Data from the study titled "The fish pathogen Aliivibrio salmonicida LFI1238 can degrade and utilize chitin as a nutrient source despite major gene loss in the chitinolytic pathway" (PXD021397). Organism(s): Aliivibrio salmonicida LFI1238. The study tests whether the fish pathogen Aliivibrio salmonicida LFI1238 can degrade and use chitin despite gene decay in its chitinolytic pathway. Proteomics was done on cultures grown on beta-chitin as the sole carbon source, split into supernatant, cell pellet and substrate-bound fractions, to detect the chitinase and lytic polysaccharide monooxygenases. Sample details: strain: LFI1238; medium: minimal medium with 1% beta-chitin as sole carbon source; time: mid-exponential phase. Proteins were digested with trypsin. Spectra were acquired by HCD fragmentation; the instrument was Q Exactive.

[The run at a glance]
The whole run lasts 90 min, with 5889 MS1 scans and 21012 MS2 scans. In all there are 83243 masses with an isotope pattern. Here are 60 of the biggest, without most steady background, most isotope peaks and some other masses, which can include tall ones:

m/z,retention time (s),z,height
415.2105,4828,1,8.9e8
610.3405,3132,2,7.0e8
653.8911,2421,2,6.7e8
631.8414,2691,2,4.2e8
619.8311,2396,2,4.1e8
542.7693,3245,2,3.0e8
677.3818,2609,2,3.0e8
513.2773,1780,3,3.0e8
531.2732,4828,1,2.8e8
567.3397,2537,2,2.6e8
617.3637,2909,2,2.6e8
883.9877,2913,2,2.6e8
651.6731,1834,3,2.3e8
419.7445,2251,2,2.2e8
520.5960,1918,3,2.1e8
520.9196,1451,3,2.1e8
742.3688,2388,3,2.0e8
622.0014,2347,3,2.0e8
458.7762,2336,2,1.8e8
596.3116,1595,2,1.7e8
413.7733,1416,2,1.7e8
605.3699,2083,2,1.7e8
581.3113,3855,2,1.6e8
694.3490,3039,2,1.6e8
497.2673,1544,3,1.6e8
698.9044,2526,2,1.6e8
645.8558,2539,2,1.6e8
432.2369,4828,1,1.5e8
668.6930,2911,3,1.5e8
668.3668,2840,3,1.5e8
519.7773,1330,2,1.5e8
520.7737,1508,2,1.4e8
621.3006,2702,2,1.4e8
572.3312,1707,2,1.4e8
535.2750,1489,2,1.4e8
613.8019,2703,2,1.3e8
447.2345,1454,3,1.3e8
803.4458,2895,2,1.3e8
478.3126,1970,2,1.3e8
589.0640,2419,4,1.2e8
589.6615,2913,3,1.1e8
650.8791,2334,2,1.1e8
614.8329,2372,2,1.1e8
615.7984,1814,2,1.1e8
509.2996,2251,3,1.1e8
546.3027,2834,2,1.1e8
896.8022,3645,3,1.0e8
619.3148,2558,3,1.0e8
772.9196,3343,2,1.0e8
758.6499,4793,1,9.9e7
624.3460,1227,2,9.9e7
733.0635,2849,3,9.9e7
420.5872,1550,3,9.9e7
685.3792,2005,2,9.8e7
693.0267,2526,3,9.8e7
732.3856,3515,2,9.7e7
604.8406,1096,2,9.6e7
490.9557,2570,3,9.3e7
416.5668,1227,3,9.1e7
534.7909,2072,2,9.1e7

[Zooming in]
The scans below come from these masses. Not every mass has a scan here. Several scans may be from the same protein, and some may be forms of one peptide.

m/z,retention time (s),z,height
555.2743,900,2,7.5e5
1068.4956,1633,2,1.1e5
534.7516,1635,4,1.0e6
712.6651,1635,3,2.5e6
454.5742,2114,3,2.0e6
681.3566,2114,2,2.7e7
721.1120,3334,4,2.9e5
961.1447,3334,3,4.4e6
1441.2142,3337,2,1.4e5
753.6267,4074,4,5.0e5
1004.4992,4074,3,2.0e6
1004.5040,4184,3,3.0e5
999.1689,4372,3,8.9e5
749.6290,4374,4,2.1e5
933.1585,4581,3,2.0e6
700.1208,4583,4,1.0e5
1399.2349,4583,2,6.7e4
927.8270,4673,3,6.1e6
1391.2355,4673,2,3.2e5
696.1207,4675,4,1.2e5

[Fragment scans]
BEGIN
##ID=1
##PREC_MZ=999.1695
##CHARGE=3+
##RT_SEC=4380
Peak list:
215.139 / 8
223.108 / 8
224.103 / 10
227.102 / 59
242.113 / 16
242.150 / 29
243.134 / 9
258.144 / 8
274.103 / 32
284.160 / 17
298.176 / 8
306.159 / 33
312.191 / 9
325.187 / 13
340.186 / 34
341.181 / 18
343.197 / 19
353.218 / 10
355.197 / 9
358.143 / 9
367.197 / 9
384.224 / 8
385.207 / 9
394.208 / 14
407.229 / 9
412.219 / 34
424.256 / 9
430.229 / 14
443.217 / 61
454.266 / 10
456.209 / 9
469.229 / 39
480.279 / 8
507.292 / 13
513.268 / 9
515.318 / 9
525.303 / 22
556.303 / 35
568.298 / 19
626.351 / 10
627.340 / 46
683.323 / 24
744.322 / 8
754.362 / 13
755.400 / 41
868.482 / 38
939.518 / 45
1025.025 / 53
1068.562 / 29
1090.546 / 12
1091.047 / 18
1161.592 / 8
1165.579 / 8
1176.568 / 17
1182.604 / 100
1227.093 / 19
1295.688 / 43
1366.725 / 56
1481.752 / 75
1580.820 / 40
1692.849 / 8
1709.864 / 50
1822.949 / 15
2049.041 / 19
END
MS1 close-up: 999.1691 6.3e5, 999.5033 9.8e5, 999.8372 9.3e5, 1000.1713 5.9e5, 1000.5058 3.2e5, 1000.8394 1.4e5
Match: GIATSLTGDMPEIEVDAINEALQALHMR
Confidence: firm
Protein: Peptidyl-prolyl cis-trans isomerase (fklB, B6ELM8)
Annotation: y2+ 306.159, y3+ 443.217, y4+ 556.303, y5+ 627.340, y6+ 755.400, y7+ 868.482, y8+ 939.518, y9+ 1068.562, y10+ 1182.604, y11+ 1295.688, y12+ 1366.725, y13+ 1481.752, y14+ 1580.820, y15+ 1709.864, y16+ 1822.949, y18+ 2049.041, y18++ 1025.025, y19++ 1090.546, y21++ 1176.568, y22++ 1227.093, b3+ 242.150, b4+ 343.197, b5+ 430.229, y10-NH3+ 1165.579, y15-NH3+ 1692.849, b4-H2O+ 325.187, b5-H2O+ 412.219, b6-H2O+ 525.303, b7-H2O+ 626.351, int LT 215.139, int PE 227.102, int EI 243.134, int TGD 274.103, int PEI 340.186, int MPE 358.143, int ALQA 384.224, int PEIE 469.229, int PEIEV 568.298, int PEIEVD 683.323, y19++ M+1 1091.047

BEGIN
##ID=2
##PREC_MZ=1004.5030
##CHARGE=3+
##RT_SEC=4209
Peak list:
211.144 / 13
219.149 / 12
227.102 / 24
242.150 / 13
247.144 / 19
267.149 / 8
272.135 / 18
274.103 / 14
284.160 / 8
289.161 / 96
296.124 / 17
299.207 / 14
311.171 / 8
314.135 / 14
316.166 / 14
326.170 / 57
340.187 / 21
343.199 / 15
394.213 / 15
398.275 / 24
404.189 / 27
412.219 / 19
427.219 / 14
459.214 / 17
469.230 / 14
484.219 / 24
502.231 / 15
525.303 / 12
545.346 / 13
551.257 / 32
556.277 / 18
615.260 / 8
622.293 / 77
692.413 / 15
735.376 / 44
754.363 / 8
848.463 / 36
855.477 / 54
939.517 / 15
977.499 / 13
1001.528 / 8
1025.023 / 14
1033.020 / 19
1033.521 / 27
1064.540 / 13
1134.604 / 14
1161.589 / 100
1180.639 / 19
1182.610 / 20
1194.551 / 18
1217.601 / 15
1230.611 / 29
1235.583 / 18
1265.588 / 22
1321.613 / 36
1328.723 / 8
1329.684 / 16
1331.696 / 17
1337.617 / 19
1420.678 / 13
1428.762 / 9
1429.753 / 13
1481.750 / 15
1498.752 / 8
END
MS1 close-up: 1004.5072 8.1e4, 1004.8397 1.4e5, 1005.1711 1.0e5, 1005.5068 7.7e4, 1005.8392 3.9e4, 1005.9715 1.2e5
Compared with scan 1, the neutral mass is about 16.00 Da heavier. Shared peaks include that scan's b3+, b4+, y8+, y10+, y13+ and y18++.
Match: GIATSLTGDM(ox)PEIEVDAINEALQALHMR
Confidence: tentative
Protein: Peptidyl-prolyl cis-trans isomerase (fklB, B6ELM8), if the peptide is right
Annotation: y8+ 939.517, y10+ 1182.610, y13+ 1481.750, y18++ 1025.023, b3+ 242.150, b4+ 343.199, b5-H2O+ 412.219, b6-H2O+ 525.303

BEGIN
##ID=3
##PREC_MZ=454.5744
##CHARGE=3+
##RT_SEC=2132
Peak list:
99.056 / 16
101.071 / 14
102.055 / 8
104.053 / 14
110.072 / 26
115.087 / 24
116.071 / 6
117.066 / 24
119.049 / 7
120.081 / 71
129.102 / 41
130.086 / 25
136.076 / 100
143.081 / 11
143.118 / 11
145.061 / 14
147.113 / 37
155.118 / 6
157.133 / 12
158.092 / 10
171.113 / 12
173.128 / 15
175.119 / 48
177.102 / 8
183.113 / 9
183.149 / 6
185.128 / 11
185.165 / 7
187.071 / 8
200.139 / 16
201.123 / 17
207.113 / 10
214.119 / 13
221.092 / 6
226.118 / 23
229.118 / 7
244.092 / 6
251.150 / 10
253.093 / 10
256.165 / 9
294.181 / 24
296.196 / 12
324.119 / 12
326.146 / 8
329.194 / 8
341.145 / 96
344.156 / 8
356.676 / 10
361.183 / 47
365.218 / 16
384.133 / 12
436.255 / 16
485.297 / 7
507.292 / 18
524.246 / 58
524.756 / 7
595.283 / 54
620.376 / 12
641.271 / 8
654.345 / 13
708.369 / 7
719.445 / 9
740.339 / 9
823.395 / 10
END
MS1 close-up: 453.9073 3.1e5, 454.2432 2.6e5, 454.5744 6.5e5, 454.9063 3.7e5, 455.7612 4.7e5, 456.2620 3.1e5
Match: LSIPQDLAYGER
Confidence: firm
Protein: Peptidyl-prolyl cis-trans isomerase (fklB, B6ELM8)
Annotation: y1+ 175.119, y3+ 361.183, y4+ 524.246, y5+ 595.283, y6+ 708.369, y7+ 823.395, y9++ 524.756, b2+ 201.123, b6+ 654.345, y1-NH3+ 158.092, y3-NH3+ 344.156, b2-H2O+ 183.113, b3-H2O+ 296.196, a2+ 173.128, int PQD 341.145, imm Q 101.071, imm E 102.055, imm Y 136.076

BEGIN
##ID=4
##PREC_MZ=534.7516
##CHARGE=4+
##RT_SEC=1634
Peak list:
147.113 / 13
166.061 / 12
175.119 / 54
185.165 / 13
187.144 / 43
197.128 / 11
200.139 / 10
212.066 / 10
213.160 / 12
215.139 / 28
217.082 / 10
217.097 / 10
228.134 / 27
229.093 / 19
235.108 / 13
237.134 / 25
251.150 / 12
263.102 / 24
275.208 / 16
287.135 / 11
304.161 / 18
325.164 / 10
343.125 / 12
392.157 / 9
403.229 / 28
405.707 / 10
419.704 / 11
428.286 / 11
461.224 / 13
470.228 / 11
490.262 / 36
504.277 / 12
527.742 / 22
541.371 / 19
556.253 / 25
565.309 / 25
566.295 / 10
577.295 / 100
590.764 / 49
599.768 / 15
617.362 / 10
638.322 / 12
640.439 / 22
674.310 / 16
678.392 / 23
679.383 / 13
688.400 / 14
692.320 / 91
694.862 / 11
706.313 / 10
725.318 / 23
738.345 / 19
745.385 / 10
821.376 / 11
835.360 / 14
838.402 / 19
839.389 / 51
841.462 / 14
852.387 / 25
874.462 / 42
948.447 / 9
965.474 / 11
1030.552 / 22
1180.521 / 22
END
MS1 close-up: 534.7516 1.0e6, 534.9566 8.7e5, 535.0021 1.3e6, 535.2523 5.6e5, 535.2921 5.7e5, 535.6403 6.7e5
Match: VHYHGMLTDGSVFDSSVER
Confidence: firm
Protein: Peptidyl-prolyl cis-trans isomerase (fklB, B6ELM8)
Annotation: y1+ 175.119, y2+ 304.161, y3+ 403.229, y4+ 490.262, y5+ 577.295, y6+ 692.320, y7+ 839.389, b2+ 237.134, b6+ 725.318, b7+ 838.402, b7++ 419.704, b8++ 470.228, b9++ 527.742, b10++ 556.253, b11++ 599.768, y2-NH3+ 287.135, y6-H2O+ 674.310, y7-H2O+ 821.376, b8-H2O++ 461.224, b11-H2O+ 1180.521, b11-H2O++ 590.764, int TD 217.082, int FD-CO 235.108, int FD 263.102
Likely interfering peptide: ITLNMGVGEAINDKK (3+, m/z 534.96): y1+ 147.113, b2+ 215.139, y2+ 275.208, y4+ 504.277, y5+ 617.362, y6+ 688.400, y8+ 874.462, y10+ 1030.552

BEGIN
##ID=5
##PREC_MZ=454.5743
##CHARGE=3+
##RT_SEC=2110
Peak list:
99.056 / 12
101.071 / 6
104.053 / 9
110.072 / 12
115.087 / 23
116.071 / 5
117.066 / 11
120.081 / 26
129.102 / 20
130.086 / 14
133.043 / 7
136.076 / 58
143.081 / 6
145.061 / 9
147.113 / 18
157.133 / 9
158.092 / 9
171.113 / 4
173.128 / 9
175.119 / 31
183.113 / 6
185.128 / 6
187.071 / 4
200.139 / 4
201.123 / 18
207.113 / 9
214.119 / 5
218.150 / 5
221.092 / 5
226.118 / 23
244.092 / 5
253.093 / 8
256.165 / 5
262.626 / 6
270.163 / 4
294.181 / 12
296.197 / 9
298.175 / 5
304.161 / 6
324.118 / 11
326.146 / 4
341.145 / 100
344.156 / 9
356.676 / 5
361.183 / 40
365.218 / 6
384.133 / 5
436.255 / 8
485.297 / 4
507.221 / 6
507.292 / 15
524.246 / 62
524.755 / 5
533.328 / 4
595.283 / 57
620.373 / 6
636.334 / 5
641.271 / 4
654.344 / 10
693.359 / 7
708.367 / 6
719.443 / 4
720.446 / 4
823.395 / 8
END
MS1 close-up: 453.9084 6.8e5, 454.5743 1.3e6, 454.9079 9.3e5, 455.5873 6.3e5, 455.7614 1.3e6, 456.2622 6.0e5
Same precursor as scan 3 and at about the same time. Shared peaks include scan 3's b6+, y1+, y3+, y4+, y5+, y6+, y7+ and y9++.
Match: LSIPQDLAYGER
Confidence: firm
Protein: Peptidyl-prolyl cis-trans isomerase (fklB, B6ELM8)
Annotation: y1+ 175.119, y2+ 304.161, y3+ 361.183, y4+ 524.246, y4++ 262.626, y5+ 595.283, y6+ 708.367, y7+ 823.395, y9++ 524.755, b2+ 201.123, b6+ 654.344, y1-NH3+ 158.092, y3-NH3+ 344.156, y4-NH3+ 507.221, b2-H2O+ 183.113, b3-H2O+ 296.197, b6-H2O+ 636.334, a2+ 173.128, int LA-CO 157.133, int LA 185.128, int GE 187.071, int YG 221.092, int PQ 226.118, int QD 244.092, int SIP 298.175, int PQD 341.145, imm Q 101.071, imm Y 136.076

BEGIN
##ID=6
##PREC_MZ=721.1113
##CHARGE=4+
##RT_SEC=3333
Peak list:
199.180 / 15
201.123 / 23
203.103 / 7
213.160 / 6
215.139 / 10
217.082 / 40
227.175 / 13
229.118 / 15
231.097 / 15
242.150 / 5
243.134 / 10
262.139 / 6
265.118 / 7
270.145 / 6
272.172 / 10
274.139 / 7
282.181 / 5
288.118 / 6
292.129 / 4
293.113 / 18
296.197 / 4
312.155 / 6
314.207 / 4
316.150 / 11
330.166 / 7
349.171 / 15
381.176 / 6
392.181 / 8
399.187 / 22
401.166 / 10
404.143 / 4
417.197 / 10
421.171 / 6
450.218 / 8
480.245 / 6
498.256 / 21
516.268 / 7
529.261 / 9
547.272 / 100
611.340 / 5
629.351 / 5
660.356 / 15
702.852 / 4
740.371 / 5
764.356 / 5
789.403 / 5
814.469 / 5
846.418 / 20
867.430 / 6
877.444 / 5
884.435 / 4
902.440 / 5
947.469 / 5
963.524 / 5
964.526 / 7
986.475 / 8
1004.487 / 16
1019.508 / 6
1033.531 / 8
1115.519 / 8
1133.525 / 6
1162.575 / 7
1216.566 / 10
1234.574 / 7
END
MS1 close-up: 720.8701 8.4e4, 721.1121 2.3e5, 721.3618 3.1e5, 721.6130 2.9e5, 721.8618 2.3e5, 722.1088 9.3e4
Match: SEVTVLESGLQYEVLTEGTGEIPTSDK
Confidence: firm
Protein: Peptidyl-prolyl cis-trans isomerase (fklB, B6ELM8)
Annotation: y2+ 262.139, y3+ 349.171, y4+ 450.218, y5+ 547.272, y5++ 274.139, y6+ 660.356, y7+ 789.403, y8+ 846.418, y9+ 947.469, y10+ 1004.487, y11+ 1133.525, y12+ 1234.574, b2+ 217.082, b3+ 316.150, b4+ 417.197, b5+ 516.268, b6+ 629.351, b9+ 902.440, y5-H2O+ 529.261, y10-H2O+ 986.475, y11-H2O+ 1115.519, y12-H2O+ 1216.566, b4-H2O+ 399.187, b5-H2O+ 498.256, b6-H2O+ 611.340, b9-H2O+ 884.435, int VT 201.123, int TE-CO 203.103, int VL 213.160, int LT 215.139, int EV 229.118, int TE 231.097, int LQ 242.150, int LE 243.134, int YE-CO 265.118, int TEG 288.118, int QY 292.129, int YE 293.113, int TVL-H2O 296.197, int EVT-H2O 312.155, int TVL 314.207, int EVT 330.166, int YEV 392.181, int PTSD 401.166, int QYE 421.171

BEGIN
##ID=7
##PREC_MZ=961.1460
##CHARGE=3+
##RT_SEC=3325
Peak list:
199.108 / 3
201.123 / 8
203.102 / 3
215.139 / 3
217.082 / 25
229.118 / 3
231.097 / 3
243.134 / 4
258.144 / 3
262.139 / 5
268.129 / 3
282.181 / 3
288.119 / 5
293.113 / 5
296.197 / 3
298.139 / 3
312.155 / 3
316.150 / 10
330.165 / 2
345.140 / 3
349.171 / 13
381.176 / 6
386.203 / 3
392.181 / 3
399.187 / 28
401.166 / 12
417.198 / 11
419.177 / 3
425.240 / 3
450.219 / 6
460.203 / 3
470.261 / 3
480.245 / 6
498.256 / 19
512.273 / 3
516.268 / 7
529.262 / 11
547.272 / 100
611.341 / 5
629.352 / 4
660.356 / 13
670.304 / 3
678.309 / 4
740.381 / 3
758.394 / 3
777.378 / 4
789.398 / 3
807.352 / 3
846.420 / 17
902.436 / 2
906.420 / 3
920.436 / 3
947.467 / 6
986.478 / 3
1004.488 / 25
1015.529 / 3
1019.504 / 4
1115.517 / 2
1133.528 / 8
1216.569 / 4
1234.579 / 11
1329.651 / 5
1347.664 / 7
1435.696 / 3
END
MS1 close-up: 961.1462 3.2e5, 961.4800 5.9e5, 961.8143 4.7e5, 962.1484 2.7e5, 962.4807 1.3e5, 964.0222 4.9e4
Same neutral mass as scan 6, at another charge and at about the same time. Shared peaks include scan 6's y5+, y6+, y7+, y8+, y9+, y10+, y11+ and y12+.
Match: SEVTVLESGLQYEVLTEGTGEIPTSDK
Confidence: firm
Protein: Peptidyl-prolyl cis-trans isomerase (fklB, B6ELM8)
Annotation: y2+ 262.139, y3+ 349.171, y4+ 450.219, y5+ 547.272, y6+ 660.356, y7+ 789.398, y8+ 846.420, y9+ 947.467, y10+ 1004.488, y11+ 1133.528, y12+ 1234.579, y13+ 1347.664, b2+ 217.082, b3+ 316.150, b4+ 417.198, b5+ 516.268, b6+ 629.352, b7+ 758.394, b10+ 1015.529, b13+ 1435.696, y5-H2O+ 529.262, y10-H2O+ 986.478, y11-H2O+ 1115.517, y12-H2O+ 1216.569, y13-H2O+ 1329.651, b3-H2O+ 298.139, b4-H2O+ 399.187, b5-H2O+ 498.256, b6-H2O+ 611.341, b7-H2O+ 740.381, int PT 199.108, int VT 201.123, int TE-CO 203.102, int LT 215.139, int EV 229.118, int TE 231.097, int LE 243.134, int SGL 258.144, int TEG 288.119, int YE 293.113, int EVT-H2O 312.155, int EVT 330.165, int EGTG 345.140, int SGLQ 386.203, int YEV 392.181, int PTSD 401.166

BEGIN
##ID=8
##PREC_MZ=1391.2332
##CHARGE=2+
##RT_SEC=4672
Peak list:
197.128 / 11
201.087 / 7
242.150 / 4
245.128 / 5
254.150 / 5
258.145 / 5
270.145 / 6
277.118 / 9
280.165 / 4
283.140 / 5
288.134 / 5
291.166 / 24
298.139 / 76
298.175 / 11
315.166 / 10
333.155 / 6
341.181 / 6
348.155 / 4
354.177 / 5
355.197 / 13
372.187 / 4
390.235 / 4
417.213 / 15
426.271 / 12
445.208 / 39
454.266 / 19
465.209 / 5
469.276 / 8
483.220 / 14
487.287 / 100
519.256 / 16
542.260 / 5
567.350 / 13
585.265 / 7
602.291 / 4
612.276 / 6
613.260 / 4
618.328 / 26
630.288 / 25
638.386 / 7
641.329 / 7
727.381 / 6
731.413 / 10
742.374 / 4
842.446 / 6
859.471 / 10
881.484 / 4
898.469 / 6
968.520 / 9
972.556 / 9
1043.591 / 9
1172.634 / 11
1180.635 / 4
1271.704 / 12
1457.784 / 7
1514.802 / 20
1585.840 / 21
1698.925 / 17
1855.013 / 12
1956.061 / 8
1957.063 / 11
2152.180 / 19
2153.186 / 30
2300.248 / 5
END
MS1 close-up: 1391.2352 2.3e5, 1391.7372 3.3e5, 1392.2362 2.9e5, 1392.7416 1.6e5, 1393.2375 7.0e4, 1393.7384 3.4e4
Match: GQPAEFPVTGVIAGWVEALQLMPVGSK
Confidence: firm
Protein: Peptidyl-prolyl cis-trans isomerase (fklB, B6ELM8)
Annotation: y3+ 291.166, y4+ 390.235, y5+ 487.287, y6+ 618.328, y7+ 731.413, y8+ 859.471, y9+ 972.556, y10+ 1043.591, y11+ 1172.634, y12+ 1271.704, y13+ 1457.784, y14+ 1514.802, y15+ 1585.840, y16+ 1698.925, y18+ 1855.013, y19+ 1956.061, y21+ 2152.180, b3+ 283.140, b4+ 354.177, b5+ 483.220, b6+ 630.288, y5-H2O+ 469.276, y8-NH3+ 842.446, b5-H2O+ 465.209, b6-H2O+ 612.276, b6-NH3+ 613.260, a6+ 602.291, int PV 197.128, int AE 201.087, int LQ 242.150, int FP 245.128, int PVG 254.150, int VTG 258.145, int EF 277.118, int PVT-H2O 280.165, int PAE 298.139, int PVT 298.175, int PVGS 341.181, int AEF 348.155, int PVTG 355.197, int ALQL 426.271, int PAEF 445.208, int PVTGV 454.266, int PAEFP 542.260, int PVTGVI 567.350, int PAEFPV 641.329, y19+ M+1 1957.063, y21+ M+1 2153.186

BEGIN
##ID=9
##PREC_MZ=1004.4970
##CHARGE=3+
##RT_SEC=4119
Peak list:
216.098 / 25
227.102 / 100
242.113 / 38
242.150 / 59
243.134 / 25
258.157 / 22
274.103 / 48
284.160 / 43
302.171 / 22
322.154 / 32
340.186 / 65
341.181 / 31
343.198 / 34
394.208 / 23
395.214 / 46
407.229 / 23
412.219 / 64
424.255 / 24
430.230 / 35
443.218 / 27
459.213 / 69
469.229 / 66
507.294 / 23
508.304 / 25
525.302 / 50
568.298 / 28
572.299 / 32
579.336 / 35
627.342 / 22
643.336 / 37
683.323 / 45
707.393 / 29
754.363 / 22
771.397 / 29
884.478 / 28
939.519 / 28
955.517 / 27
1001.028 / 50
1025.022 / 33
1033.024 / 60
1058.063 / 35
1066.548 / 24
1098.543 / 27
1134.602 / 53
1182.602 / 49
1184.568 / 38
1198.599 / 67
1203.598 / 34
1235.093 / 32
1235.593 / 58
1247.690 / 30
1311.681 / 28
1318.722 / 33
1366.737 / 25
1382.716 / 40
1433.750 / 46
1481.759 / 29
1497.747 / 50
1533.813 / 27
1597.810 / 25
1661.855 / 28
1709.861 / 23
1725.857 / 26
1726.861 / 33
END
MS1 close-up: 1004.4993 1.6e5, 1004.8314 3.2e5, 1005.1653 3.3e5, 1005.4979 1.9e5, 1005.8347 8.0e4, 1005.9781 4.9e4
Against scan 1, the neutral mass is about 15.98 Da heavier. The peaks in common include that scan's b3+, b4+ and b5+. Moved by the same mass: that scan's y4+ to 572.299, y5+ to 643.336, y6+ to 771.397, y7+ to 884.478, y8+ to 955.517.
Match: GIATSLTGDMPEIEVDAINEALQALHM(ox)R
Confidence: firm
Protein: Peptidyl-prolyl cis-trans isomerase (fklB, B6ELM8)
Annotation: y2+ 322.154, y3+ 459.213, y4+ 572.299, y5+ 643.336, y6+ 771.397, y7+ 884.478, y8+ 955.517, y10+ 1198.599, y11+ 1311.681, y12+ 1382.716, y13+ 1497.747, y15+ 1725.857, y18++ 1033.024, y19++ 1098.543, y21++ 1184.568, y22++ 1235.093, b3+ 242.150, b4+ 343.198, b5+ 430.230, y2-CH4SO+ 258.157, y3-CH4SO+ 395.214, y5-CH4SO+ 579.336, y6-CH4SO+ 707.393, y6-NH3+ 754.363, y9-H2O+ 1066.548, y10-CH4SO+ 1134.602, y11-CH4SO+ 1247.690, y12-CH4SO+ 1318.722, y13-CH4SO+ 1433.750, y15-CH4SO+ 1661.855, y18-CH4SO++ 1001.028, b5-H2O+ 412.219, b6-H2O+ 525.302, int TGD 274.103, int TSL-H2O 284.160, int TSL 302.171, int PEI 340.186, int PEIE 469.229, int PEIEV 568.298, int PEIEVD 683.323, y22++ M+1 1235.593, y15+ M+1 1726.861

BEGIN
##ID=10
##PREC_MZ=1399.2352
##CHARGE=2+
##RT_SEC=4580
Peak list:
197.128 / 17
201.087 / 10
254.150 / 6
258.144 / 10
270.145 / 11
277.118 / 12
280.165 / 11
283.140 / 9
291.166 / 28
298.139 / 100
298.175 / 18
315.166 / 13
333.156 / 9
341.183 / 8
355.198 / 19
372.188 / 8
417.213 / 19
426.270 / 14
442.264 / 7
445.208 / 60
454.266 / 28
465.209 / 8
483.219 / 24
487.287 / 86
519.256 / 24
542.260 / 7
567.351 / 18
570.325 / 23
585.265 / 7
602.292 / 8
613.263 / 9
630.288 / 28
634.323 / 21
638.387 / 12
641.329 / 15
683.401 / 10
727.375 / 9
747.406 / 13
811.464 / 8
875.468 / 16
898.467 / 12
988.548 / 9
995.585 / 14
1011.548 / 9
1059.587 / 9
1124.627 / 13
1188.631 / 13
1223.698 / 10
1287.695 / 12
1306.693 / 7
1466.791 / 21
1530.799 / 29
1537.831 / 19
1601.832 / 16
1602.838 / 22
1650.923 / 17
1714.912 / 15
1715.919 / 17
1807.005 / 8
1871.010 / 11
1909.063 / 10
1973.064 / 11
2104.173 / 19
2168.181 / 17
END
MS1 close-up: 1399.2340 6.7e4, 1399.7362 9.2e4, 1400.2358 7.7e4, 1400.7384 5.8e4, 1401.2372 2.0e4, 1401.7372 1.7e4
Relative to scan 8, the neutral mass is about 16.00 Da heavier. Shared peaks include that scan's b3+, b5+, b6+, y3+ and y5+. Shifted by that mass: scan 8's y6+ to 634.323, y7+ to 747.406, y8+ to 875.468, y9+ to 988.548, y10+ to 1059.587.
Match: GQPAEFPVTGVIAGWVEALQLM(ox)PVGSK
Confidence: firm
Protein: Peptidyl-prolyl cis-trans isomerase (fklB, B6ELM8)
Annotation: y3+ 291.166, y5+ 487.287, y6+ 634.323, y7+ 747.406, y8+ 875.468, y9+ 988.548, y10+ 1059.587, y11+ 1188.631, y12+ 1287.695, y14+ 1530.799, y15+ 1601.832, y16+ 1714.912, y18+ 1871.010, y21+ 2168.181, y25++ 1306.693, b3+ 283.140, b5+ 483.219, b6+ 630.288, y6-CH4SO+ 570.325, y8-CH4SO+ 811.464, y10-CH4SO+ 995.585, y11-CH4SO+ 1124.627, y12-CH4SO+ 1223.698, y14-CH4SO+ 1466.791, y15-CH4SO+ 1537.831, y16-CH4SO+ 1650.923, y18-CH4SO+ 1807.005, y21-CH4SO+ 2104.173, b5-H2O+ 465.209, b6-NH3+ 613.263, a6+ 602.292, int PVG 254.150, int VTG 258.144, int PVT-H2O 280.165, int PAE 298.139, int PVT 298.175, int PVGS 341.183, int PVTG 355.198, int ALQL 426.270, int PAEF 445.208, int PVTGV 454.266, int PAEFP 542.260, int PVTGVI 567.351, int PAEFPV 641.329, y15+ M+1 1602.838, y16+ M+1 1715.919

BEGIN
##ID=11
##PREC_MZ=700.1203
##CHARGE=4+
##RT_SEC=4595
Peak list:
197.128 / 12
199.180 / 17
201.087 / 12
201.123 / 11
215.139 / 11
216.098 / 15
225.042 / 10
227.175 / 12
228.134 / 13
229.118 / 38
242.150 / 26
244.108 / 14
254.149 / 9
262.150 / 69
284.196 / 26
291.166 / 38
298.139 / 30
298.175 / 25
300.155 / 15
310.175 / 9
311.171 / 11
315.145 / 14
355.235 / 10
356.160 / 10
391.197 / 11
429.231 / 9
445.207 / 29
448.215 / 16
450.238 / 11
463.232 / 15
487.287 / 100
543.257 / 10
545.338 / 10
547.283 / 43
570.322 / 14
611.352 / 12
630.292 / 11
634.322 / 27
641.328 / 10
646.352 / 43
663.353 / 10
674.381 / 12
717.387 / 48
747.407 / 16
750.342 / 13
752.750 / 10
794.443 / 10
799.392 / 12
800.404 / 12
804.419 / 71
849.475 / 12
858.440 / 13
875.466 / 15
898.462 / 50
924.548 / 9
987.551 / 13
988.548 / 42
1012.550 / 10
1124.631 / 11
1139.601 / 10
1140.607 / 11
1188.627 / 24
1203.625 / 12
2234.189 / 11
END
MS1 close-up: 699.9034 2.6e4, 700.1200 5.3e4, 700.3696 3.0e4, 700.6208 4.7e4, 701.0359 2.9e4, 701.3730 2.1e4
Same neutral mass as scan 10, in a different charge state and at about the same time. The peaks in common include scan 10's b6+, y3+, y5+, y6+, y7+, y8+, y9+ and y11+.
Match: GQPAEFPVTGVIAGWVEALQLM(ox)PVGSK
Confidence: good
Protein: Peptidyl-prolyl cis-trans isomerase (fklB, B6ELM8)
Annotation: y3+ 291.166, y5+ 487.287, y6+ 634.322, y7+ 747.407, y8+ 875.466, y9+ 988.548, y11+ 1188.627, b6+ 630.292, y6-CH4SO+ 570.322, y8-NH3+ 858.440, y8-H2O++ 429.231, y9-CH4SO+ 924.548, y11-CH4SO+ 1124.631, int IAG 242.150, int PVG 254.149, int VIA 284.196, int PAE 298.139, int PVT 298.175, int VEA 300.155, int AGW 315.145, int LQL 355.235, int PAEF 445.207, int PAEFPV 641.328

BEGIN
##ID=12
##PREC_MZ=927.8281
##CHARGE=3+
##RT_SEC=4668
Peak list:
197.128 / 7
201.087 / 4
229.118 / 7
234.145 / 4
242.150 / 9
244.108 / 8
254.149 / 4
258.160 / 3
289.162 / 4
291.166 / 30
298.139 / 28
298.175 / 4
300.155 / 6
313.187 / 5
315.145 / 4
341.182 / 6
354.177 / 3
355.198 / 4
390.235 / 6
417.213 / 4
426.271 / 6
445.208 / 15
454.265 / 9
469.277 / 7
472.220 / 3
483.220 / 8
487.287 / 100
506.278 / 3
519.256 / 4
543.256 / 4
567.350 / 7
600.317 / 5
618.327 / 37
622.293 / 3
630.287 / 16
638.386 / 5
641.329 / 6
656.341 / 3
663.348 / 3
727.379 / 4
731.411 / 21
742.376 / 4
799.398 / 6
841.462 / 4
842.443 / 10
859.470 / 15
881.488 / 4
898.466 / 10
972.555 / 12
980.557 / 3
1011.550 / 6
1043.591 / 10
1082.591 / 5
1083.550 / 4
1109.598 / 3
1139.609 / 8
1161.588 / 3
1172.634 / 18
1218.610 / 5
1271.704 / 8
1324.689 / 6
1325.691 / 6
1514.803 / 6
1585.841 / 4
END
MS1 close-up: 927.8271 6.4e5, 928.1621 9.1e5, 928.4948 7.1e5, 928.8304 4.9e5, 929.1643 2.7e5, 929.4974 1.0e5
Same neutral mass as scan 8, at another charge and at about the same time. Shared peaks include that scan's y7+, y8+, y9+, y10+, y11+, y12+, y14+ and y15+.
Match: GQPAEFPVTGVIAGWVEALQLMPVGSK
Confidence: firm
Protein: Peptidyl-prolyl cis-trans isomerase (fklB, B6ELM8)
Annotation: y2+ 234.145, y3+ 291.166, y4+ 390.235, y5+ 487.287, y6+ 618.327, y7+ 731.411, y8+ 859.470, y9+ 972.555, y10+ 1043.591, y11+ 1172.634, y12+ 1271.704, y14+ 1514.803, y15+ 1585.841, b4+ 354.177, b5+ 483.220, b6+ 630.287, b11+ 1083.550, b14+ 1324.689, y5-H2O+ 469.277, y6-H2O+ 600.317, y8-H2O+ 841.462, y8-NH3+ 842.443, int PV 197.128, int AE 201.087, int VE 229.118, int LQ 242.150, int GW 244.108, int PVG 254.149, int PAE 298.139, int PVT 298.175, int VEA 300.155, int ALQ 313.187, int AGW 315.145, int PVGS 341.182, int PVTG 355.198, int ALQL 426.271, int PAEF 445.208, int PVTGV 454.265, int GWVE 472.220, int PVTGVI 567.350, int PAEFPV 641.329, b14+ M+1 1325.691

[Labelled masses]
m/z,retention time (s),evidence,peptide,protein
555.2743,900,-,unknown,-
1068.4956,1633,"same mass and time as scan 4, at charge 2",VHYHGMLTDGSVFDSSVER,fklB
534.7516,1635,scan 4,VHYHGMLTDGSVFDSSVER,fklB
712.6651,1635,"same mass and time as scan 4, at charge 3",VHYHGMLTDGSVFDSSVER,fklB
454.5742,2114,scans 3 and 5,LSIPQDLAYGER,fklB
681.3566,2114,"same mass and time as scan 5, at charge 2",LSIPQDLAYGER,fklB
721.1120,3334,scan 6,SEVTVLESGLQYEVLTEGTGEIPTSDK,fklB
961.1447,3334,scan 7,SEVTVLESGLQYEVLTEGTGEIPTSDK,fklB
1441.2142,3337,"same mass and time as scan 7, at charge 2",SEVTVLESGLQYEVLTEGTGEIPTSDK,fklB
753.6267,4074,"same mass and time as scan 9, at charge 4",GIATSLTGDMPEIEVDAINEALQALHM(ox)R,fklB
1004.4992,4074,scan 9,GIATSLTGDMPEIEVDAINEALQALHM(ox)R,fklB
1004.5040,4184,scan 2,GIATSLTGDM(ox)PEIEVDAINEALQALHMR (uncertain),"fklB, if the peptide is right"
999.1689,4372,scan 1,GIATSLTGDMPEIEVDAINEALQALHMR,fklB
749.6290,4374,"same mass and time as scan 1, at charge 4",GIATSLTGDMPEIEVDAINEALQALHMR,fklB
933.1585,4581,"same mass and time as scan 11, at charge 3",GQPAEFPVTGVIAGWVEALQLM(ox)PVGSK,fklB
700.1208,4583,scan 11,GQPAEFPVTGVIAGWVEALQLM(ox)PVGSK,fklB
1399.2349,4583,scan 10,GQPAEFPVTGVIAGWVEALQLM(ox)PVGSK,fklB
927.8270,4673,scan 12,GQPAEFPVTGVIAGWVEALQLMPVGSK,fklB
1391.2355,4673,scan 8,GQPAEFPVTGVIAGWVEALQLMPVGSK,fklB
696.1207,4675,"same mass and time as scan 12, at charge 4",GQPAEFPVTGVIAGWVEALQLMPVGSK,fklB

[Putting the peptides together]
- Scans 1, 3, 4, 5, 6, 7, 8, 9, 10, 11 and 12: 5 peptides of Peptidyl-prolyl cis-trans isomerase (fklB, B6ELM8). These scans cover residues 41-68, 95-121, 125-170 and 173-184 of its 206 residues. Scan 2 may belong here too.